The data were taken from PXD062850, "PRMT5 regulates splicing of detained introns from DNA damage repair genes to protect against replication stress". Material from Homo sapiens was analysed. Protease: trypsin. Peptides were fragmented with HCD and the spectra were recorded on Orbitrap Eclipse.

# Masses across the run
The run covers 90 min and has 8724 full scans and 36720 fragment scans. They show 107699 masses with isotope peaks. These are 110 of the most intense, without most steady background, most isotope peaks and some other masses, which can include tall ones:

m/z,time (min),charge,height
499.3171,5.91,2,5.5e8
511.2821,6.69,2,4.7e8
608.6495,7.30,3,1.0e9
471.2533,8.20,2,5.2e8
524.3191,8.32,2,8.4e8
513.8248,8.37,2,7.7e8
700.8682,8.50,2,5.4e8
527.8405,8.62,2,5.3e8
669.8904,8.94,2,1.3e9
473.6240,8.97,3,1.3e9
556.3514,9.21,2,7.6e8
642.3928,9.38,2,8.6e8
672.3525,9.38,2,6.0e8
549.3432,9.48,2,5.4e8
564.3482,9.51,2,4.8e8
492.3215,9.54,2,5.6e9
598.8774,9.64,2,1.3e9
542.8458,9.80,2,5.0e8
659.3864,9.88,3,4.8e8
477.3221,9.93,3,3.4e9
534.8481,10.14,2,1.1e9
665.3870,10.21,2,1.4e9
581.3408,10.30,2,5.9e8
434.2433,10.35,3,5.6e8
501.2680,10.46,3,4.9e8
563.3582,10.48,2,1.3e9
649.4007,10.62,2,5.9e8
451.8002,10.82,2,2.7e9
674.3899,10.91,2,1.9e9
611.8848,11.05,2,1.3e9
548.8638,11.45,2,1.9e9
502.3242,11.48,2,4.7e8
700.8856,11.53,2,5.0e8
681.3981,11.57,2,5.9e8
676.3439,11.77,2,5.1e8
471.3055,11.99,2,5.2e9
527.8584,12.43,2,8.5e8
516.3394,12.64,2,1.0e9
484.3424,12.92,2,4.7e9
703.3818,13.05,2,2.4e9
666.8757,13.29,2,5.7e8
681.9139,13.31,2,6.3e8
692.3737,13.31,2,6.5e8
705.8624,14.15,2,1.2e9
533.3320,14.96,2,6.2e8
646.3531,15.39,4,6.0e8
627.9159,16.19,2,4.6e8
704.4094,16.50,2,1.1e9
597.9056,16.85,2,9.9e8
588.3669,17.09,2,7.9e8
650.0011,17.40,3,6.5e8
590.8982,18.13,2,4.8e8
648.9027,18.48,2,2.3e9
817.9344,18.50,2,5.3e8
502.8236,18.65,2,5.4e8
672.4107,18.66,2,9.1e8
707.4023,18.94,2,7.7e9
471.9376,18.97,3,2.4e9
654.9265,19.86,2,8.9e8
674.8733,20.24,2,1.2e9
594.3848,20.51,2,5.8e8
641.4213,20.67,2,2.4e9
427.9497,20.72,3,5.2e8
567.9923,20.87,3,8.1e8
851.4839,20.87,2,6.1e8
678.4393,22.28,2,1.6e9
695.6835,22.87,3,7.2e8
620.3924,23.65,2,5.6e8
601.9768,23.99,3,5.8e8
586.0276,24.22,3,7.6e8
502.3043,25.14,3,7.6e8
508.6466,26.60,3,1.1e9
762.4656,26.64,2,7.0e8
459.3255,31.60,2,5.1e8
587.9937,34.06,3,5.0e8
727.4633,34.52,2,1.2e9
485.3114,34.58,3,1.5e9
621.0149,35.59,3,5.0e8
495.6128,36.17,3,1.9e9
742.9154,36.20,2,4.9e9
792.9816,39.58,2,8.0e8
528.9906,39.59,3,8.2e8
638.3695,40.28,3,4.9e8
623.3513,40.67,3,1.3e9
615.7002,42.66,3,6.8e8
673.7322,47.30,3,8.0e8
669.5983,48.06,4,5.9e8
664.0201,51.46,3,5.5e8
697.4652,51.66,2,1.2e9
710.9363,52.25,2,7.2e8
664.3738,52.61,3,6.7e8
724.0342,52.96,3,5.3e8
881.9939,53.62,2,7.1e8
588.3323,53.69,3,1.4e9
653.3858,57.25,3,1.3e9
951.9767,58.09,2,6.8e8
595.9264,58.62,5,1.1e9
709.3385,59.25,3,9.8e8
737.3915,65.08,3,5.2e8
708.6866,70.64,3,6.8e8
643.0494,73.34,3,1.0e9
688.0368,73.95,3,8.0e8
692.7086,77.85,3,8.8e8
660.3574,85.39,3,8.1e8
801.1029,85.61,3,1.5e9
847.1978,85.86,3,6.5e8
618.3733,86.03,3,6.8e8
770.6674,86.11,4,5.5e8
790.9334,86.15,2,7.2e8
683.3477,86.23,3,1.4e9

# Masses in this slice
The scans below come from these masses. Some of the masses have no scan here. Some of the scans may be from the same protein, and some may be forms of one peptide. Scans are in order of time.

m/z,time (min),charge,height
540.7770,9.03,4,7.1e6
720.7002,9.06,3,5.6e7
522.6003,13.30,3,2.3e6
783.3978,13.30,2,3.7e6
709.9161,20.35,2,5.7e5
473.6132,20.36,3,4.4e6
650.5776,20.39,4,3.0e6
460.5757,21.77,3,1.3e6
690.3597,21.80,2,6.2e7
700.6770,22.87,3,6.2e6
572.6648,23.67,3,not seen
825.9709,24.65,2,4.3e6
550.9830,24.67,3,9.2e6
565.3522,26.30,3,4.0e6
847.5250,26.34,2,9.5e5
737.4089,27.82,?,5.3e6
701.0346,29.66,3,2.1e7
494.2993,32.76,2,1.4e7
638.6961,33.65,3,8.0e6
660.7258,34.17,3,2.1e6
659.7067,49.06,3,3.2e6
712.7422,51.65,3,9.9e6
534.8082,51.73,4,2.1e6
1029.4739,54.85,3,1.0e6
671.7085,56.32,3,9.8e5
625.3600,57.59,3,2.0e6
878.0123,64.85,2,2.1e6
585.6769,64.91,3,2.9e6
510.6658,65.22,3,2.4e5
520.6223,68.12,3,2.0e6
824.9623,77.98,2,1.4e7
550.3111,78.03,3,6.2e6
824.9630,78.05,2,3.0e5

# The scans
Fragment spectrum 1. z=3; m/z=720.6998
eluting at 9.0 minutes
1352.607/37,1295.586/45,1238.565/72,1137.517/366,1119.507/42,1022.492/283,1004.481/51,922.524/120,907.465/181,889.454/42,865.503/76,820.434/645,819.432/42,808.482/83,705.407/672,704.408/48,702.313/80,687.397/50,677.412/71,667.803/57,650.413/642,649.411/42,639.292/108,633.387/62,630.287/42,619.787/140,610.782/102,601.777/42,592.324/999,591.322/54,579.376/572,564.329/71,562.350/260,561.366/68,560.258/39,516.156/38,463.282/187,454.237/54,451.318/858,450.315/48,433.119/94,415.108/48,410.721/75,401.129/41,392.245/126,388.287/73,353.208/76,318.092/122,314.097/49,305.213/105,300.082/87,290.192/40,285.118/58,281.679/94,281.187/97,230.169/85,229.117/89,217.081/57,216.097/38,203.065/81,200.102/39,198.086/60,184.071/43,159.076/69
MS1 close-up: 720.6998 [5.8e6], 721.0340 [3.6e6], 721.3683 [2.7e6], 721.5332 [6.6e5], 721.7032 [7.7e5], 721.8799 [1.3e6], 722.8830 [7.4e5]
Best hit: [TMTpro]-SAEIDSDDTGGSAAQK[TMTpro], almost certain, 99%
From: Kinesin-1 heavy chain (KIF5B, P33176)
Fragment matches:
b3	592.324
y1	451.318
b4	705.407
b5	820.434
y3	650.413
y2	579.376
b8	1137.517
b7	1022.492
y2-NH3	562.350
b2	463.282
b6	907.465
b1	392.245
internal DSD	318.092
y7	922.524
tag ion	305.213
y2-NH3++	281.679
internal DSDD	433.119
internal ID	229.117
internal DSD-H2O	300.082
y5	808.482
internal DS	203.065
y6	865.503
b9	1238.565
a4	677.412
a3	564.329
internal TG	159.076
y2-H2O	561.366
y3-NH3	633.387
internal TGG-H2O	198.086
internal DT	217.081
b7-H2O	1004.481
b4-H2O	687.397
b10	1295.586
b8-H2O	1119.507
b6-H2O	889.454
y2++	290.192
internal AQ	200.102
internal TGG	216.097
b11	1352.607

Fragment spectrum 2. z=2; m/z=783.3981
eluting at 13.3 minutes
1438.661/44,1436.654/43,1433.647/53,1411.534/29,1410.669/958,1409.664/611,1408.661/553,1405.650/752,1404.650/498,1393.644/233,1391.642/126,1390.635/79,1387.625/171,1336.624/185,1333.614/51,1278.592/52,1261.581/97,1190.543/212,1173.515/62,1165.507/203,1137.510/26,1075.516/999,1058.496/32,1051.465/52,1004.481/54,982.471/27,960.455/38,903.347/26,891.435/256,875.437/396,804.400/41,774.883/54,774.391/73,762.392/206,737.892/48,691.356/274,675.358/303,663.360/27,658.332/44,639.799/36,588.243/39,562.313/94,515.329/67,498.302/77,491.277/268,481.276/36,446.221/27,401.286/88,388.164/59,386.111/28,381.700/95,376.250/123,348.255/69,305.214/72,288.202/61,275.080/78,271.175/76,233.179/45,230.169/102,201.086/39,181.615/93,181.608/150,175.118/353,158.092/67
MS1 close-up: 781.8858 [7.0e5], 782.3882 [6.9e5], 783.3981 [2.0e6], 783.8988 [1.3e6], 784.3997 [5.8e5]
Best hit: [TMTpro]-ADAEAEC[Carbamidomethyl]NILR, almost certain, 99%
From: SAGA-associated factor 29 (SGF29, Q96ES7)
Fragment matches:
y9	1075.516
y7	875.437
y1	175.118
y5	675.358
b4	691.356
b2	491.277
b6	891.435
y10	1190.543
b5	762.392
b8	1165.507
b1	376.250
b3	562.313
y3	401.286
internal C[Carbamidomethyl]N	275.080
y4-NH3	498.302
y2-NH3	271.175
parent-H2O++	774.391
tag ion	305.214
a1	348.255
y1-NH3	158.092
y4	515.329
y10-NH3	1173.515
y2	288.202
internal C[Carbamidomethyl]NI	388.164
parent-NH3++	774.883
y8	1004.481
b9	1278.592
b7	1051.465
y5-NH3	658.332
y6	804.400
internal AE	201.086
y9-NH3	1058.496
a4	663.360
a8	1137.510

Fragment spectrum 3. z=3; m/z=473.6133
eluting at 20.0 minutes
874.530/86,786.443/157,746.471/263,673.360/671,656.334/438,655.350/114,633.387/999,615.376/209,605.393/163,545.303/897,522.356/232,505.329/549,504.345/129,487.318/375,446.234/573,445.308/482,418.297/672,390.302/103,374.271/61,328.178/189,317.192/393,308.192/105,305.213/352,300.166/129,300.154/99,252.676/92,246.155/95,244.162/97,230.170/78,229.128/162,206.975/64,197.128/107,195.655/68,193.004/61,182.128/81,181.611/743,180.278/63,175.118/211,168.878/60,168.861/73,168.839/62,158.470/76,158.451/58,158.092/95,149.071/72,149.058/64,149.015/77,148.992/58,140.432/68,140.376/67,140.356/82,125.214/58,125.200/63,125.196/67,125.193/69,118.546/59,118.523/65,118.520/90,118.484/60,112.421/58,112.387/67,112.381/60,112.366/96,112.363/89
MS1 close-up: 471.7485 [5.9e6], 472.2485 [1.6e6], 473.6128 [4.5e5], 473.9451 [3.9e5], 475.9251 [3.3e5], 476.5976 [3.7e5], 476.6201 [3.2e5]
Best hit: [TMTpro]-LSQLQVEAAR, almost certain, 99%
From: RNA-binding protein 27 (RBM27, Q9P2N5)
Fragment matches:
b3	633.387
y5	545.303
b1	418.297
y6	673.360
y4	446.234
b2	505.329
y6-NH3	656.334
y3	317.192
b2-H2O	487.318
tag ion	305.213
b4	746.471
y1	175.118
b3-H2O	615.376
y6-H2O++	328.178
a3	605.393
y2-NH3	229.128
y7	786.443
y3-NH3	300.166
y6-H2O	655.350
a1	390.302
internal VEA	300.154
y2	246.155
y1-NH3	158.092
b5	874.530

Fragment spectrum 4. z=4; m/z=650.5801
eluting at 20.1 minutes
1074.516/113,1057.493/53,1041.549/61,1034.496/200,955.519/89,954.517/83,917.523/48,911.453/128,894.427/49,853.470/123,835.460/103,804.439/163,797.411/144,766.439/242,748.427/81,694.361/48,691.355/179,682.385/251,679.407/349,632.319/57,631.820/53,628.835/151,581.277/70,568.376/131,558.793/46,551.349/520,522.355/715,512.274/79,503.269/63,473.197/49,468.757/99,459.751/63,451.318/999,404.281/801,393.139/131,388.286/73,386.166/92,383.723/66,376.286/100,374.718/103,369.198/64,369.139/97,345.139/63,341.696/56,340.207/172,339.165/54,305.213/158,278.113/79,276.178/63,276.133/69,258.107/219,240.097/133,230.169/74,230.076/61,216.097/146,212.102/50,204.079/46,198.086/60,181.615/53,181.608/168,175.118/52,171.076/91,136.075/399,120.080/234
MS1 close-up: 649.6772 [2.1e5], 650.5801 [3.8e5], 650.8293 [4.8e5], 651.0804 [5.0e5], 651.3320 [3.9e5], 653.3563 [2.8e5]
Best hit: [TMTpro]-VFQSSTSQEQVYNDC[Carbamidomethyl]AK[TMTpro], almost certain, 99%
From: Kinesin-1 heavy chain (KIF5B, P33176)
Fragment matches:
y1	451.318
b1	404.281
y2	522.355
b2	551.349
Y immonium	136.075
b3	679.407
y3	682.385
b4	766.439
F immonium	120.080
internal QE	258.107
tag ion	305.213
internal QS	216.097
y4	797.411
internal QE-H2O	240.097
internal YND	393.139
y5	911.453
b5	853.470
y6	1074.516
b5-H2O	835.460
a1	376.286
internal QEQ	386.166
b6 isotope	955.519
b6	954.517
b4-H2O	748.427
internal YN	278.113
internal FQ	276.133
internal SQE	345.139
b7	1041.549
internal ND	230.076
internal QS-H2O	198.086
y3++	341.696
y6-NH3	1057.493
internal SQEQ	473.197
y5-NH3	894.427

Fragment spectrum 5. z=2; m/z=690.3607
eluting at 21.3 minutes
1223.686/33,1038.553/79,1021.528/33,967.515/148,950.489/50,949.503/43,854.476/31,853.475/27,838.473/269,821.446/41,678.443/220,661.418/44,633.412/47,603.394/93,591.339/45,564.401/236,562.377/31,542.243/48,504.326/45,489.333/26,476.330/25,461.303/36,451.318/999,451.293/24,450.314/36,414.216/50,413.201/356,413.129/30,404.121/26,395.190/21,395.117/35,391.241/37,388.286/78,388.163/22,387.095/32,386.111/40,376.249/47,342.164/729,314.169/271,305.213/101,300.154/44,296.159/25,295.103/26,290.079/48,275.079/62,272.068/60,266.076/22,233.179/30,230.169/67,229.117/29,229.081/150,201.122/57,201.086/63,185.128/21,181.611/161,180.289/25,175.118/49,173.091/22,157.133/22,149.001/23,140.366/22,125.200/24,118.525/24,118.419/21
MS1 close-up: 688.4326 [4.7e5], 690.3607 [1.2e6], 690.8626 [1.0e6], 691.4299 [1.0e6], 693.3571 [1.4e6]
Best hit: [Acetyl]-ADLAEC[Carbamidomethyl]NIK[TMTpro], almost certain, 99%
From: Kinesin-1 heavy chain (KIF5B, P33176)
Fragment matches:
y1	451.318
b3	342.164
b4	413.201
a3	314.169
y4	838.473
y2	564.401
y3	678.443
b2	229.081
y5	967.515
tag ion	305.213
y6	1038.553
a2	201.086
internal C[Carbamidomethyl]N	275.079
internal EC[Carbamidomethyl]-H2O	272.068
internal DL-CO	201.122
y5-NH3	950.489
b5	542.243
internal EC[Carbamidomethyl]	290.079
y3-NH3	661.418
internal DLA	300.154
y5-H2O	949.503
y4-NH3	821.446
internal EC[Carbamidomethyl]N-H2O	386.111
y6-NH3	1021.528
internal DL	229.117
internal EC[Carbamidomethyl]N	404.121
internal LA-CO	157.133
internal C[Carbamidomethyl]NI	388.163
internal LA	185.128
b4-H2O	395.190

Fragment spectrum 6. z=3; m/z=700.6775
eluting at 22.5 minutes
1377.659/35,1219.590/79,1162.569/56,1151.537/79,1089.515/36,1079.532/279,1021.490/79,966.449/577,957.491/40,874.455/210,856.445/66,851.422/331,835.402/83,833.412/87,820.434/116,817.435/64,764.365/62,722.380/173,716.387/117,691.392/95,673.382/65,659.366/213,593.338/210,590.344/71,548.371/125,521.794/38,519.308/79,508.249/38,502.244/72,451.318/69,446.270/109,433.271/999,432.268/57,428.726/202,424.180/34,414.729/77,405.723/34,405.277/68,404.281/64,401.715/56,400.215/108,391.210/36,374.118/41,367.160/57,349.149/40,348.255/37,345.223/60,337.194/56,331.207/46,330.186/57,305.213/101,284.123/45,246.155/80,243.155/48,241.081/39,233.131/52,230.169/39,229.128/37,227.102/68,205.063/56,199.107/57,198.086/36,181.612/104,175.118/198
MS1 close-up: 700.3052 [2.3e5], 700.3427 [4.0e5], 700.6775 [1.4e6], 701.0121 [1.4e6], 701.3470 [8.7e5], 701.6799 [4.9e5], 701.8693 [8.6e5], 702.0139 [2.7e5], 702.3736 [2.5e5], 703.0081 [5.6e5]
Best hit: [TMTpro]-QPEGTGM[Oxidation]IDEEFTVAR, almost certain, 99%
From: Kinesin-1 heavy chain (KIF5B, P33176)
Fragment matches:
b1	433.271
y8	966.449
y7	851.422
y9	1079.532
b3	659.366
b6	874.455
y5	593.338
y1	175.118
y6	722.380
b4	716.387
y4	446.270
tag ion	305.213
y7-H2O	833.412
y2	246.155
y11-CH4SO	1219.590
b7	1021.490
a1	405.277
internal PE	227.102
b6-H2O	856.445
b5	817.435
y3	345.223
internal PE-CO	199.107
internal GM[Oxidation]	205.063
y10-CH4SO	1162.569
internal PEG	284.123
internal DEE	374.118
b7-CH4SO	957.491
y2-NH3	229.128
y13-CH4SO	1377.659

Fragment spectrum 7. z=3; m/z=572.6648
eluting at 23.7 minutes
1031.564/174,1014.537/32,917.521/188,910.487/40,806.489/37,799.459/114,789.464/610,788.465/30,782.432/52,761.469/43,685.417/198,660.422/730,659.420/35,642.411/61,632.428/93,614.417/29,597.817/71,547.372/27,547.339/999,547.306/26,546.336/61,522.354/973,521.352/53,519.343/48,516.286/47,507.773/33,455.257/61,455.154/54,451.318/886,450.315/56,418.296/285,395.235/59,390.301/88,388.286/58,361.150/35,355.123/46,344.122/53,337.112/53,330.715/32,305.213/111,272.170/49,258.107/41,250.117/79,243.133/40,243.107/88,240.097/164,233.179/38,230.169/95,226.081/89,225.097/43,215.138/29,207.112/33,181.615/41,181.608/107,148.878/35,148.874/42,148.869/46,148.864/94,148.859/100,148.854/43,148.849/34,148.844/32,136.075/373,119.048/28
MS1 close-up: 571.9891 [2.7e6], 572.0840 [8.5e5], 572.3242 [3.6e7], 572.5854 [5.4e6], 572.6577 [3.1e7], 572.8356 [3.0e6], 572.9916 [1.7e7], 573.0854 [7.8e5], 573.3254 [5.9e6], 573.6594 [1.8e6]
Best hit: [TMTpro]-IEIEQNYAK[TMTpro], almost certain, 99%
From: Formin-binding protein 1-like (FNBP1L, Q5T0N5)
Fragment matches:
b2	547.339
y2	522.354
y1	451.318
b3	660.422
b4	789.464
Y immonium	136.075
b1	418.296
y3	685.417
b5	917.521
b6	1031.564
internal EQ-H2O	240.097
y4	799.459
tag ion	305.213
a3	632.428
a1	390.301
internal QN	243.107
b3-H2O	642.411
y4-NH3	782.432
a2	519.343
a4	761.469
internal EQ	258.107
y5-NH3	910.487
internal EI	243.133
b6-NH3	1014.537
internal EI-CO	215.138

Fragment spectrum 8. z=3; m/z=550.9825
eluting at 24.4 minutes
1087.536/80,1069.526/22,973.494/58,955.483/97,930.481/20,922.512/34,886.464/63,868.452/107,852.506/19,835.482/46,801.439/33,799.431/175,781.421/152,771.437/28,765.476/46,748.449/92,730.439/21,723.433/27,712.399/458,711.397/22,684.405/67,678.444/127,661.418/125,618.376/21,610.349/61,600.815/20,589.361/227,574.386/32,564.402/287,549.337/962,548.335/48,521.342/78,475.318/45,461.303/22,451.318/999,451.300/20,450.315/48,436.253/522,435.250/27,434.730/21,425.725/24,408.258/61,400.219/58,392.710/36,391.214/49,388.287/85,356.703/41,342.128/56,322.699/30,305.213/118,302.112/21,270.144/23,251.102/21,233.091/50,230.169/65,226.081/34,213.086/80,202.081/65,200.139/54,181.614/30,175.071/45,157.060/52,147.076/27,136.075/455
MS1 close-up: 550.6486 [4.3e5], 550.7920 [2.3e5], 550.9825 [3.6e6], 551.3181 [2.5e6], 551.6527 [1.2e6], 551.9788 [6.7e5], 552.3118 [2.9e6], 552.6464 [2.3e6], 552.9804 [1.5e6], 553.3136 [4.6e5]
Best hit: [TMTpro]-MIYSSSNLK[TMTpro], almost certain, 99%
From: RNA-binding protein 27 (RBM27, Q9P2N5)
Fragment matches:
y1	451.318
b2	549.337
b1	436.253
b3	712.399
Y immonium	136.075
y2	564.402
b4	799.431
b4-H2O	781.421
y3	678.444
y3-NH3	661.418
tag ion	305.213
b5-H2O	868.452
b6-H2O	955.483
y4-NH3	748.449
b7	1087.536
a2	521.342
a3	684.405
internal SN	202.081
b5	886.464
a1	408.258
b6	973.494
internal SS-H2O	157.060
internal YS-H2O	233.091
y4	765.476
y5-NH3	835.482
internal SS	175.071
y6-NH3	922.512
a4	771.437
internal SS-CO	147.076
b7-H2O	1069.526
internal YS	251.102
y5	852.506

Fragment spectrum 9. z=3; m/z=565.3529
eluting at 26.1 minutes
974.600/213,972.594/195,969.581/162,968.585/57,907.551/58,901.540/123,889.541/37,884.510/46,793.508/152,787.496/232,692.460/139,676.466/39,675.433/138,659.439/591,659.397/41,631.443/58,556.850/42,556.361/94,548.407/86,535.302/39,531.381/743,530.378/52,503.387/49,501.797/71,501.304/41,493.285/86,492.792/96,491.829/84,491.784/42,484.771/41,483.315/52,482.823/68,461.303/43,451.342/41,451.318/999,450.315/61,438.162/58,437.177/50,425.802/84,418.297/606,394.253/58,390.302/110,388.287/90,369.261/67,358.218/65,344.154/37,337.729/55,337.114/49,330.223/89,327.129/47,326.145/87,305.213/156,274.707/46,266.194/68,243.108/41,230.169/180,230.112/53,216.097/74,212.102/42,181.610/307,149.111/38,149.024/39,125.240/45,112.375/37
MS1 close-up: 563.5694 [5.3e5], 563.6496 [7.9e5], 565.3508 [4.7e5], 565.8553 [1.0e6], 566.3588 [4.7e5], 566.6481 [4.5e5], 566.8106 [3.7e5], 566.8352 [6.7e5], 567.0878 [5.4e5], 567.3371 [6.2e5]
Best hit: [TMTpro]-LLQQNTQLK[TMTpro], almost certain, 99%
From: Transcription factor AP-4 (TFAP4, Q01664)
Fragment matches:
y1	451.318
b2	531.381
b1	418.297
b3	659.439
b4	787.496
tag ion	305.213
y4	793.508
y3	692.460
y3-NH3	675.433
b5	901.540
a1	390.302
internal QNT-H2O	326.145
internal NT	216.097
a3	631.443
y5	907.551
internal TQ	230.112
a2	503.387
b5-NH3	884.510
internal TQ-H2O	212.102
internal QN	243.108
y5-H2O	889.541
internal QNT	344.154

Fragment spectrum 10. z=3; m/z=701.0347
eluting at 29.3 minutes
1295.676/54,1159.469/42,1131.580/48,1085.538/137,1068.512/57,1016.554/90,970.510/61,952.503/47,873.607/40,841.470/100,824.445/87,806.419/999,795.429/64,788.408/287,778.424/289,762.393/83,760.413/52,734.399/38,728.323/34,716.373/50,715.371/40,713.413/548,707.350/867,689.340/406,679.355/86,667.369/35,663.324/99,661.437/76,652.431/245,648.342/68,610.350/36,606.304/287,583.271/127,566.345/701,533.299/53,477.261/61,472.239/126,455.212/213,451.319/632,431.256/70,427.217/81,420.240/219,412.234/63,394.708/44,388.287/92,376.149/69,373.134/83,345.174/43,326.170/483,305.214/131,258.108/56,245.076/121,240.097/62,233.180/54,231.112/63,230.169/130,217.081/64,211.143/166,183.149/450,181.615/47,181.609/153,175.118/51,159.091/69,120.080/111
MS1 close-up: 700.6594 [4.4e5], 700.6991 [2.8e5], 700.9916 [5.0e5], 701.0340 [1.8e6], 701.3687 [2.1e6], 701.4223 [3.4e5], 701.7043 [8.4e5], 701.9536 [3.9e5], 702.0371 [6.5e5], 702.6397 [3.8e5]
Best hit: [TMTpro]-N[Deamidated]GETVPIDEQFDK[TMTpro], almost certain, 99%
From: Kinesin-1 heavy chain (KIF5B, P33176)
Fragment matches:
b5	806.419
b4	707.350
y2	566.345
y1	451.319
y3	713.413
internal PID	326.170
internal PI-CO	183.149
b4-H2O	689.340
a5	778.424
b3	606.304
b5-H2O	788.408
b1	420.240
internal PIDE	455.212
internal PI	211.143
y6	1085.538
tag ion	305.214
internal PIDEQ	583.271
internal DE	245.076
F immonium	120.080
y4	841.470
b7	1016.554
y4-NH3	824.445
a4	679.355
internal DEQ	373.134
internal ETVP	427.217
y8++	648.342
internal DE-CO	217.081
y4-H2O++	412.234
internal EQ-H2O	240.097
y5	970.510
b2	477.261
y6-NH3	1068.512
internal EQ	258.108
y8	1295.676
b8	1131.580
y5-H2O	952.503

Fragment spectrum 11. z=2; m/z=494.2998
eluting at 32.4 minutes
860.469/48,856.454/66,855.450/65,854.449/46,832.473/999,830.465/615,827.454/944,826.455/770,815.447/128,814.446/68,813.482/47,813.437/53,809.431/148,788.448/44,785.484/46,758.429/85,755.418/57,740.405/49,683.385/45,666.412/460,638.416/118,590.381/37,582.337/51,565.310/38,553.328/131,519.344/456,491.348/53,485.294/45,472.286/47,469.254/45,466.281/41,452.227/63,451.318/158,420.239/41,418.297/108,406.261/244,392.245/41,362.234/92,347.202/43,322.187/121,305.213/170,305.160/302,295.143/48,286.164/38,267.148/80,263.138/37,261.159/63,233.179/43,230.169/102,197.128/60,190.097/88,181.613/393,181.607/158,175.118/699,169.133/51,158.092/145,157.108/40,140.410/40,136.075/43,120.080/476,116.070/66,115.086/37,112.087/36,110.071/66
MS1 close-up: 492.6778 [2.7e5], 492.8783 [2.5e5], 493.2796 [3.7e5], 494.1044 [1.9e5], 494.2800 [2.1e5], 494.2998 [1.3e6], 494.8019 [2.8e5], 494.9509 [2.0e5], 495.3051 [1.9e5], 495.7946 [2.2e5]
Best hit: no reliable match

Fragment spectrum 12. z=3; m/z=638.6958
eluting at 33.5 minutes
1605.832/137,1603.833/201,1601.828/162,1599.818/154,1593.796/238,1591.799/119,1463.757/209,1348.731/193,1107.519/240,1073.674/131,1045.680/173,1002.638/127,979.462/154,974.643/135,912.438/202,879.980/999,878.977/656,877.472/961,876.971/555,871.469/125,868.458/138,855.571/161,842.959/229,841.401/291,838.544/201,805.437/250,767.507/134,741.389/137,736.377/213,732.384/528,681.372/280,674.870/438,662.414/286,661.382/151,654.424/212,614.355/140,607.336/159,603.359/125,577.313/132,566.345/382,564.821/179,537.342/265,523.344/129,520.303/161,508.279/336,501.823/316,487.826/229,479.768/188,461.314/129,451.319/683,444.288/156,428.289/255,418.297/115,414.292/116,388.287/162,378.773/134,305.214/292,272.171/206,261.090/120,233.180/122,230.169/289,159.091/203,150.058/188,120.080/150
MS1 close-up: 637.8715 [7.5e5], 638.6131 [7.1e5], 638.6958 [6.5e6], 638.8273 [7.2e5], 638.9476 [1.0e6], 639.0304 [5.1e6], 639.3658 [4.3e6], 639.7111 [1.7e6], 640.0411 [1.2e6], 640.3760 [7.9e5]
Best hit: [TMTpro]-RPLLAFAC[Carbamidomethyl]DDK[TMTpro], almost certain, 99%
From: THO complex subunit 3 (THOC3, Q96J01)
Fragment matches:
y1	451.319
b10++	732.384
b9++	674.870
y2	566.345
b6++	501.823
tag ion	305.214
y4	841.401
y3	681.372
b7++	537.342
b5++	428.289
b3-NH3	654.424
b10	1463.757
y5	912.438
b5-NH3	838.544
b9	1348.731
a7	1045.680
b5	855.571
F immonium	120.080
a6	974.643
b4-NH3	767.507
b7	1073.674
b1	461.314
b6	1002.638

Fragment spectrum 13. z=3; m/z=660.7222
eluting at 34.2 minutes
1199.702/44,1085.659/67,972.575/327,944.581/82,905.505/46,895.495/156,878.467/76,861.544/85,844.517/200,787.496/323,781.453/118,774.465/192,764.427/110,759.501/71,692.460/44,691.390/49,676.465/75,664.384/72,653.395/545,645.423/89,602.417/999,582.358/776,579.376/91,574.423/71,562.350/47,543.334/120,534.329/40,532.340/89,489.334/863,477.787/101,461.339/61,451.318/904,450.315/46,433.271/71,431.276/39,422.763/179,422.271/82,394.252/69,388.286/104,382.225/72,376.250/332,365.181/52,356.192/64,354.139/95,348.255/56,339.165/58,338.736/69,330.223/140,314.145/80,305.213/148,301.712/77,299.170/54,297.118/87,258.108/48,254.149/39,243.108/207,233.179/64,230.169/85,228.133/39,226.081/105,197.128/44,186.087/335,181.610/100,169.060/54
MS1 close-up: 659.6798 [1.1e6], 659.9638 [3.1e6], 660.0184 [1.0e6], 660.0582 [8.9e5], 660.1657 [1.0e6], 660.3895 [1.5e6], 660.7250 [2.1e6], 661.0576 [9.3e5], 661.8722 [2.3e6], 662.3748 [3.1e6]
Best hit: [TMTpro]-ALIGQGQLNQAMK[TMTpro], almost certain, 99%
From: Signal recognition particle subunit SRP72 (SRP72, O76094)
Fragment matches:
b3	602.417
y1	451.318
b2	489.334
y2	582.358
y3	653.395
internal GQ	186.087
b1	376.250
b7	972.575
b5	787.496
internal NQ	243.108
b6	844.517
y5	895.495
tag ion	305.213
y4	781.453
y4-NH3	764.427
a7	944.581
internal QGQ	314.145
y5-NH3	878.467
a3	574.423
a5	759.501
b8	1085.659
internal QLN	356.192
a2	461.339
a1	348.255
internal IGQ	299.170
b9	1199.702
internal LN	228.133

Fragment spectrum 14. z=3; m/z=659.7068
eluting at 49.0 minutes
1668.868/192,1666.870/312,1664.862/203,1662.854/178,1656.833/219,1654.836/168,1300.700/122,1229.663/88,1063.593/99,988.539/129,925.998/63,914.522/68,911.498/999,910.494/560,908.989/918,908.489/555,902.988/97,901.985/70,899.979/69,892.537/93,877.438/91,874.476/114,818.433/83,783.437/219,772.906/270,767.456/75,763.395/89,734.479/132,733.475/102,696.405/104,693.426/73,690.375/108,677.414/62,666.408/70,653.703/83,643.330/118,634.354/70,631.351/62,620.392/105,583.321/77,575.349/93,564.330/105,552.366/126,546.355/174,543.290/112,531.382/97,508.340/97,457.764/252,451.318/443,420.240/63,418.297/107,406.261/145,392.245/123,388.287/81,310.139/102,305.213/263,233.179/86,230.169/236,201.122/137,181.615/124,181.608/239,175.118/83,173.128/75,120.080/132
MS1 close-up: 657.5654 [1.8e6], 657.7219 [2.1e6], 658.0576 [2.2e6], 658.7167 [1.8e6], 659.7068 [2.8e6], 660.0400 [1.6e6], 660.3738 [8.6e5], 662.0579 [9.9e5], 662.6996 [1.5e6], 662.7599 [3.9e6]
Best hit: [TMTpro]-SATLASIDAELQK[TMTpro] with a sodium ion in place of a proton (+21.982 Da) (unlocalised), about even, 40%
From: Kinesin-1 heavy chain (KIF5B, P33176), if the peptide is right
Fragment matches:
y1	451.318
tag ion	305.213
y5++	457.764
b1	392.245
y9	1300.700
b3	564.330
b8	1063.593
y8	1229.663
parent-H2O+++	653.703
y5	914.522
b4	677.414

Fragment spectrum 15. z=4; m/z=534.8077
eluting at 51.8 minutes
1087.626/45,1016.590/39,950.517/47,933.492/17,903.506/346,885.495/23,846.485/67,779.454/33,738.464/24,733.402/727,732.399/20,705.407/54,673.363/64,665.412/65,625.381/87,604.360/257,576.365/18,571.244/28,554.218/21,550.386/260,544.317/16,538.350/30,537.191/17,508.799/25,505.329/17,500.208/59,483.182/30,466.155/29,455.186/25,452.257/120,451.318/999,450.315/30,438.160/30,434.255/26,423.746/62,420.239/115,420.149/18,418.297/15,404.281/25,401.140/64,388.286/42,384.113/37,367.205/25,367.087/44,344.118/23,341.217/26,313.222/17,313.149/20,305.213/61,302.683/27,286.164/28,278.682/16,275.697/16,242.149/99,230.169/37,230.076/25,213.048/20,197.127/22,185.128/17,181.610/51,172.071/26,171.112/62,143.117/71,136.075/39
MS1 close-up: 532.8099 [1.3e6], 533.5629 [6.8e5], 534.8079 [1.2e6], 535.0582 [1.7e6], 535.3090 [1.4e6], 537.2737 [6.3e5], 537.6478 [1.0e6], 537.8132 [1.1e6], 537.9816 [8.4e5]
Best hit: [TMTpro]-DLAEIGIAVGNNDVK[TMTpro], almost certain, 99%
From: Kinesin-1 heavy chain (KIF5B, P33176)
Fragment matches:
y1	451.318
b4	733.402
b6	903.506
y2	550.386
b3	604.360
b1	420.239
internal GIA	242.149
internal IG-CO	143.117
b5	846.485
y3	665.412
internal GNND	401.140
internal IG	171.112
tag ion	305.213
a4	705.407
y6	950.517
b8	1087.626
b7	1016.590
y4	779.454
internal GN	172.071
internal GIAV	341.217
internal ND	230.076
internal NND	344.118
b6-H2O	885.495
a3	576.365
y6-NH3	933.492
a2	505.329
internal LA	185.128
y2++	275.697

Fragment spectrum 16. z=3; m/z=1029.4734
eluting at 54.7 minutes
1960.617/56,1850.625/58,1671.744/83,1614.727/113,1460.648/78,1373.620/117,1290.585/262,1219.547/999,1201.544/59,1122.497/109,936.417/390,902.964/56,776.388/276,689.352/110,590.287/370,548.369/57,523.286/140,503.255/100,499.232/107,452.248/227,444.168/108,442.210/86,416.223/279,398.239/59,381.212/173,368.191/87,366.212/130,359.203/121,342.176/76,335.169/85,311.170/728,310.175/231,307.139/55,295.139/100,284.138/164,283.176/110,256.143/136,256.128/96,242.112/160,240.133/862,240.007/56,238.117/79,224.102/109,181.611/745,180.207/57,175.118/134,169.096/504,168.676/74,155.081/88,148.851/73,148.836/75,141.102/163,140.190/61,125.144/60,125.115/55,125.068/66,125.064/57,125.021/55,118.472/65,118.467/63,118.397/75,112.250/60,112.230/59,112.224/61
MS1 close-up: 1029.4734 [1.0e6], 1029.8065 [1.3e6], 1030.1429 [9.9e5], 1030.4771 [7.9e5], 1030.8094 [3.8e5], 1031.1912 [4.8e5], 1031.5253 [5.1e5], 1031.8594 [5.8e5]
Best hit: [Acetyl]-AVPAAAMGPSALGQSGPGSM[Oxidation]APWC[Carbamidomethyl]SVSSGPSR, about even, 45% or [Acetyl]-AVPAAAM[Oxidation]GPSALGQSGPGSMAPWC[Carbamidomethyl]SVSSGPSR, about even, 40%
These differ only in where the modification sits.
From: THO complex subunit 3 (THOC3, Q96J01)
Fragment matches for the leading candidate:
y11	1219.547
internal PAA	240.133
internal PAAA	311.170
y9	936.417
y6	590.287
y4	416.223
y8	776.388
y12	1290.585
b3	310.175
b5	452.248
b4	381.212
internal GPS	242.112
b6	523.286
y1	175.118
y3	359.203
y13-CH4SO	1373.620
y16-CH4SO	1614.727
y7	689.352
internal GPS-H2O	224.102
y10	1122.497
internal PWC[Carbamidomethyl]	444.168
internal PAAAMG	499.232
y5	503.255
internal PSA	256.128
internal PAAAM	442.210
y17-CH4SO	1671.744
internal PSA-H2O	238.117
y14-CH4SO	1460.648
y3-NH3	342.176
y11-H2O	1201.544

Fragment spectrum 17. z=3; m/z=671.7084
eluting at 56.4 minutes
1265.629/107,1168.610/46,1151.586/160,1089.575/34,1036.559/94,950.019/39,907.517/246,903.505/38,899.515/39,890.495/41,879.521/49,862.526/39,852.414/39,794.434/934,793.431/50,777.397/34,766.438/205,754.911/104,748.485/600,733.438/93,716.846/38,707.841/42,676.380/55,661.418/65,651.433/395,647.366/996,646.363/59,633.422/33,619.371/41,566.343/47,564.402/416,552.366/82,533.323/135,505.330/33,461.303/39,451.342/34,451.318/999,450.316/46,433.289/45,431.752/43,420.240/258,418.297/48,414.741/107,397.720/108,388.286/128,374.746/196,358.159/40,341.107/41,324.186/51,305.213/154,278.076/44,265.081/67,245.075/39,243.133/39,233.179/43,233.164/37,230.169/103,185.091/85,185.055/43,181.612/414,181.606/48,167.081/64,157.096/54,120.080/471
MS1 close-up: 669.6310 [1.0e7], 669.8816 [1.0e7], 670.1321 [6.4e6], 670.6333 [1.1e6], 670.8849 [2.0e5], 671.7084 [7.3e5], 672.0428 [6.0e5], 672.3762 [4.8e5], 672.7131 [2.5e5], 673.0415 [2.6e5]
Best hit: [TMTpro]-DLNFLEDNPSLK[TMTpro], almost certain, 99%
From: Serine/threonine-protein kinase SIK2 (SIK2, Q9H0K1)
Fragment matches:
y1	451.318
b3	647.366
b4	794.434
y4	748.485
F immonium	120.080
y2	564.402
y3	651.433
b1	420.240
b5	907.517
a4	766.438
y4++	374.746
b7	1151.586
tag ion	305.213
b2	533.323
b8	1265.629
b6	1036.559
internal PS	185.091
internal PS-H2O	167.081
internal PS-CO	157.096
a5	879.521
a3	619.371
b5-NH3	890.495
internal LED	358.159
internal ED	245.075
y5	862.526
internal LE	243.133
y7-NH3	1089.575
a2	505.330
y3-H2O	633.422

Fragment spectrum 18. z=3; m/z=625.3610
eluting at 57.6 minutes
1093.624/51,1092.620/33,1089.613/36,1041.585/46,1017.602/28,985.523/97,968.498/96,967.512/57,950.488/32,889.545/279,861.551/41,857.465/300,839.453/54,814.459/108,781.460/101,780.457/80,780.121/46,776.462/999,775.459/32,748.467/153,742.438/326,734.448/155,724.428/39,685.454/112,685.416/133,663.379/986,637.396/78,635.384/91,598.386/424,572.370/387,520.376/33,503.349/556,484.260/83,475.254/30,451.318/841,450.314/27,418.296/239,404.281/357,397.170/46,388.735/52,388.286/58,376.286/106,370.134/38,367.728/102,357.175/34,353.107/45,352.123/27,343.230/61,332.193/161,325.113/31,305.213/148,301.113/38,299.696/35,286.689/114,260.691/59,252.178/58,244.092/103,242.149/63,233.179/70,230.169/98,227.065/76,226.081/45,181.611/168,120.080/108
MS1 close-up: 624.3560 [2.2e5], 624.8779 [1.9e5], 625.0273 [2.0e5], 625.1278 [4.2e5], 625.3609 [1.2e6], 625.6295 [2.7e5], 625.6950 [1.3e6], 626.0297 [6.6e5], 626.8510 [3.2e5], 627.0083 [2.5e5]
Best hit: [TMTpro]-VVC[Carbamidomethyl]LIQN[Deamidated]GSFK[TMTpro], almost certain, 99%
From: Signal recognition particle subunit SRP72 (SRP72, O76094)
Fragment matches:
b4	776.462
b3	663.379
y1	451.318
b2	503.349
y2	598.386
b1	404.281
y4	742.438
y5	857.465
b5	889.545
a4	748.467
tag ion	305.213
y3	685.416
F immonium	120.080
a1	376.286
internal QN[Deamidated]	244.092
y6	985.523
y6-NH3	968.498
a3	635.384
y6-H2O++	484.260
internal IQ	242.149
y6-H2O	967.512
y5-H2O	839.453
a5	861.551
y4-H2O	724.428
internal QN[Deamidated]G	301.113
y2++	299.696
internal IQN[Deamidated]	357.175
b6	1017.602

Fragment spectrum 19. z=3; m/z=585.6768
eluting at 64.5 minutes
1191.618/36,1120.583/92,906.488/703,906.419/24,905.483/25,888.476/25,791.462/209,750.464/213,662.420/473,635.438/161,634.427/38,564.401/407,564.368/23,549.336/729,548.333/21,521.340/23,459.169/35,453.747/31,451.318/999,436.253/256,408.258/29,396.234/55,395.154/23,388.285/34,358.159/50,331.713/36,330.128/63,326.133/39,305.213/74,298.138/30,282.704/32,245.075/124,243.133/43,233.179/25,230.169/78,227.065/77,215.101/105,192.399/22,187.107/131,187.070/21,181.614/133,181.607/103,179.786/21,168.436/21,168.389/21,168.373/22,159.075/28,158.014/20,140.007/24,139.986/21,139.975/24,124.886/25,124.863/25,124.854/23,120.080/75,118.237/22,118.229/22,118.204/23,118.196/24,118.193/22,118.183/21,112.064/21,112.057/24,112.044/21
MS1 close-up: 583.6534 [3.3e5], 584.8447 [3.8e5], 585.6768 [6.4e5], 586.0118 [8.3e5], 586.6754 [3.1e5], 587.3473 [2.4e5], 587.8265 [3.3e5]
Best hit: [TMTpro]-MLIEDVDALK[TMTpro], almost certain, 99%
From: RNA-binding protein 27 (RBM27, Q9P2N5)
Fragment matches:
y1	451.318
b2	549.336
b5	906.488
b3	662.420
y2	564.401
b1	436.253
y4	750.464
b4	791.462
y3	635.438
internal DV-CO	187.107
internal ED	245.075
internal DV	215.101
b7	1120.583
internal ED-H2O	227.065
tag ion	305.213
internal DVD	330.128
internal IED	358.159
internal IE	243.133
a3	634.427
b8	1191.618
internal EDVD	459.169
y2++	282.704
a1	408.258
internal DA-CO	159.075
b5-H2O	888.476
a2	521.340
internal DA	187.070

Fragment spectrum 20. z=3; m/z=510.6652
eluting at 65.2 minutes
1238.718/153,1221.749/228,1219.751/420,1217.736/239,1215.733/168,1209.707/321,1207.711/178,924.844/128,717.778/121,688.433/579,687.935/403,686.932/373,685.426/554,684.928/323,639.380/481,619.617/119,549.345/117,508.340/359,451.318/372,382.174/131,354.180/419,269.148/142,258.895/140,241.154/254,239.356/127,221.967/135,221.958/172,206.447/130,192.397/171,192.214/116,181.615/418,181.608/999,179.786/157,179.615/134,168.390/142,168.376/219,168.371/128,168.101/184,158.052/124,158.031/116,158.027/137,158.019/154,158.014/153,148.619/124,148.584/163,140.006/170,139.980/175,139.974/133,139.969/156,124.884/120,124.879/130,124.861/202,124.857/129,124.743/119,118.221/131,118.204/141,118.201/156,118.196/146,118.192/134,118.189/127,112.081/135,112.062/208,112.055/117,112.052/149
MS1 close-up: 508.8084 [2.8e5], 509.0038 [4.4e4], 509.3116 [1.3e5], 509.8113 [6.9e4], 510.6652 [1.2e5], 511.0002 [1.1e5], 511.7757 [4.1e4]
Best hit: not identified

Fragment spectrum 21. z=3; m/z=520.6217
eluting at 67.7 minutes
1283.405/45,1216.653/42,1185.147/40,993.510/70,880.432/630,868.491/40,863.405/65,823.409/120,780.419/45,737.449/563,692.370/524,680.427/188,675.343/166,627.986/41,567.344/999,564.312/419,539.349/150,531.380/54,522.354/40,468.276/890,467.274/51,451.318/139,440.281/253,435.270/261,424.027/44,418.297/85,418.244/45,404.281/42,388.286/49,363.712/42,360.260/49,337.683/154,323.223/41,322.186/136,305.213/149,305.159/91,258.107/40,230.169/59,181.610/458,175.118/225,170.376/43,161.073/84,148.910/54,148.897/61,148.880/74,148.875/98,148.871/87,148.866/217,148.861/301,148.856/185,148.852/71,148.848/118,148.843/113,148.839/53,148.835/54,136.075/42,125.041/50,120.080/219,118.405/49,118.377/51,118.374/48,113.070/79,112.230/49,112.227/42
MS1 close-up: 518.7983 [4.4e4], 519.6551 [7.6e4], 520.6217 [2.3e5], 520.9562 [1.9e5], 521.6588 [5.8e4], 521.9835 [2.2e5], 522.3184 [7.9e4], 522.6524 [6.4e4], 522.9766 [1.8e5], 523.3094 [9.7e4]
Best hit: [TMTpro]-YVLGMQELFR, almost certain, 99%
From: THO complex subunit 3 (THOC3, Q96J01)
Fragment matches:
b2	567.344
b1	468.276
y7	880.432
b4	737.449
y5	692.370
y4	564.312
y3	435.270
a1	440.281
y1	175.118
F immonium	120.080
b3	680.427
y5-NH3	675.343
y5-H2O++	337.683
a2	539.349
tag ion	305.213
y2	322.186
y6	823.409
y2-NH3	305.159
y8	993.510
y7-NH3	863.405
y3-NH3	418.244
Y immonium	136.075
internal QE	258.107
b5	868.491

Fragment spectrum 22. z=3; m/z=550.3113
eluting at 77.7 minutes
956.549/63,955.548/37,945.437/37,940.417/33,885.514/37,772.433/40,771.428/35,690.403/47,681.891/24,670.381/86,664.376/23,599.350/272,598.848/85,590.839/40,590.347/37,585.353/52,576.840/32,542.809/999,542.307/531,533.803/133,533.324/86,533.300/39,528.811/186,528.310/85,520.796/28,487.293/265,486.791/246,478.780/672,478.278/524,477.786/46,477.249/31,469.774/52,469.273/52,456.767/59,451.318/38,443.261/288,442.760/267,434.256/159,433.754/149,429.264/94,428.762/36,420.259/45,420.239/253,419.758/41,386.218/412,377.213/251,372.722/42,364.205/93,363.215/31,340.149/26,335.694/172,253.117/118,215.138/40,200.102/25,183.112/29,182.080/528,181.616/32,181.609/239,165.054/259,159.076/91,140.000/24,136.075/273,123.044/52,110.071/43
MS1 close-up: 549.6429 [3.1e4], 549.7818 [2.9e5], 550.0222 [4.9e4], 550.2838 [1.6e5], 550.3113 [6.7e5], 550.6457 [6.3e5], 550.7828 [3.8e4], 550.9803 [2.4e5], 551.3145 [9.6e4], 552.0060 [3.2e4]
Best hit: [TMTpro]-DIHTLAQLISAY, almost certain, 99%
From: Signal recognition particle subunit SRP72 (SRP72, O76094)
Fragment matches:
b7++	542.307
y1	182.080
b6++	478.278
b4++	386.218
b5++ isotope	443.261
Y immonium	136.075
b5++	442.760
b1	420.239
b4-H2O++	377.213
b3++	335.694
b5-H2O++ isotope	434.256
b5-H2O++	433.754
y2	253.117
internal SA	159.076
b3	670.381
b2	533.324
b8++	598.848
b6-H2O++ isotope	469.774
b6-H2O++	469.273
H immonium	110.071
internal TL	215.138
b7-H2O++	533.300
b6	955.548
b4	771.428
y3	340.149
internal AQ	200.102

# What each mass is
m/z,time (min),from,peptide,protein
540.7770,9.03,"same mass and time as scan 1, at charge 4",[TMTpro]-SAEIDSDDTGGSAAQK[TMTpro],KIF5B
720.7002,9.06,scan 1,[TMTpro]-SAEIDSDDTGGSAAQK[TMTpro],KIF5B
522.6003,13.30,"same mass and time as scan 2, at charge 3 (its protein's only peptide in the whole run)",[TMTpro]-ADAEAEC[Carbamidomethyl]NILR,SGF29 (rests on one peptide)
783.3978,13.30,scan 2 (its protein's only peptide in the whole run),[TMTpro]-ADAEAEC[Carbamidomethyl]NILR,SGF29 (rests on one peptide)
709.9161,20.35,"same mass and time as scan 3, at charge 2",[TMTpro]-LSQLQVEAAR,RBM27
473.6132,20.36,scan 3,[TMTpro]-LSQLQVEAAR,RBM27
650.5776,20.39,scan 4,[TMTpro]-VFQSSTSQEQVYNDC[Carbamidomethyl]AK[TMTpro],KIF5B
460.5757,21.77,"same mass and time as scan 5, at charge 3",[Acetyl]-ADLAEC[Carbamidomethyl]NIK[TMTpro],KIF5B
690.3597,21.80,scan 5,[Acetyl]-ADLAEC[Carbamidomethyl]NIK[TMTpro],KIF5B
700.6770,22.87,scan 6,[TMTpro]-QPEGTGM[Oxidation]IDEEFTVAR,KIF5B
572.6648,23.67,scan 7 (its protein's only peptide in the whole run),[TMTpro]-IEIEQNYAK[TMTpro],FNBP1L (rests on one peptide)
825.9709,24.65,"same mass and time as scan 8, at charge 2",[TMTpro]-MIYSSSNLK[TMTpro],RBM27
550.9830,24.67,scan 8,[TMTpro]-MIYSSSNLK[TMTpro],RBM27
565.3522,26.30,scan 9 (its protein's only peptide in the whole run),[TMTpro]-LLQQNTQLK[TMTpro],TFAP4 (rests on one peptide)
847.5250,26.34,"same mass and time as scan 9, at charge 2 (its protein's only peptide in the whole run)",[TMTpro]-LLQQNTQLK[TMTpro],TFAP4 (rests on one peptide)
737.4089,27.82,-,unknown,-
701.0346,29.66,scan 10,[TMTpro]-N[Deamidated]GETVPIDEQFDK[TMTpro],KIF5B
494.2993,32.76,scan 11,unknown,-
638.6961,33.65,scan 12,[TMTpro]-RPLLAFAC[Carbamidomethyl]DDK[TMTpro],THOC3
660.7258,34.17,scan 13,[TMTpro]-ALIGQGQLNQAMK[TMTpro],SRP72
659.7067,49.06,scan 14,[TMTpro]-SATLASIDAELQK[TMTpro] with a sodium ion in place of a proton (+21.982 Da) (unlocalised) (only a guess),"KIF5B, if the peptide is right"
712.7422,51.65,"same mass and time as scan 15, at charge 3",[TMTpro]-DLAEIGIAVGNNDVK[TMTpro],KIF5B
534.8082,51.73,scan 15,[TMTpro]-DLAEIGIAVGNNDVK[TMTpro],KIF5B
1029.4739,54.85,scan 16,[Acetyl]-AVPAAAMGPSALGQSGPGSM[Oxidation]APWC[Carbamidomethyl]SVSSGPSR (site uncertain),THOC3
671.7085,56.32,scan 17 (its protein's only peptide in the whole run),[TMTpro]-DLNFLEDNPSLK[TMTpro],SIK2 (rests on one peptide)
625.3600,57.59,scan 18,[TMTpro]-VVC[Carbamidomethyl]LIQN[Deamidated]GSFK[TMTpro],SRP72
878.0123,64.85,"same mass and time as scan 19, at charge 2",[TMTpro]-MLIEDVDALK[TMTpro],RBM27
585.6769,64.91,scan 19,[TMTpro]-MLIEDVDALK[TMTpro],RBM27
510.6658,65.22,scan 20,unknown,-
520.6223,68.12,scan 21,[TMTpro]-YVLGMQELFR,THOC3
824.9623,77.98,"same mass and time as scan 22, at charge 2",[TMTpro]-DIHTLAQLISAY,SRP72
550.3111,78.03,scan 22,[TMTpro]-DIHTLAQLISAY,SRP72
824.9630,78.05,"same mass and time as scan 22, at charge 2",[TMTpro]-DIHTLAQLISAY,SRP72

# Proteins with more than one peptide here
- Scans 1, 4, 5, 6, 10 and 15: 6 peptides of Kinesin-1 heavy chain (KIF5B, P33176). These scans cover residues 2-10, 51-67, 370-382, 561-591 and 814-829 of its 963 residues. Scan 14 may belong here too.
- Scans 3, 8 and 19: 3 peptides of RNA-binding protein 27 (RBM27, Q9P2N5). These scans cover residues 1-10, 787-795 and 926-935 of its 1060 residues.
- Scans 12, 16 and 21: 3 peptides of THO complex subunit 3 (THOC3, Q96J01). These scans cover residues 2-43 and 319-329 of its 351 residues.
- Scans 13, 18 and 22: 3 peptides of Signal recognition particle subunit SRP72 (SRP72, O76094). These scans cover residues 52-62, 185-197 and 480-491 of its 671 residues.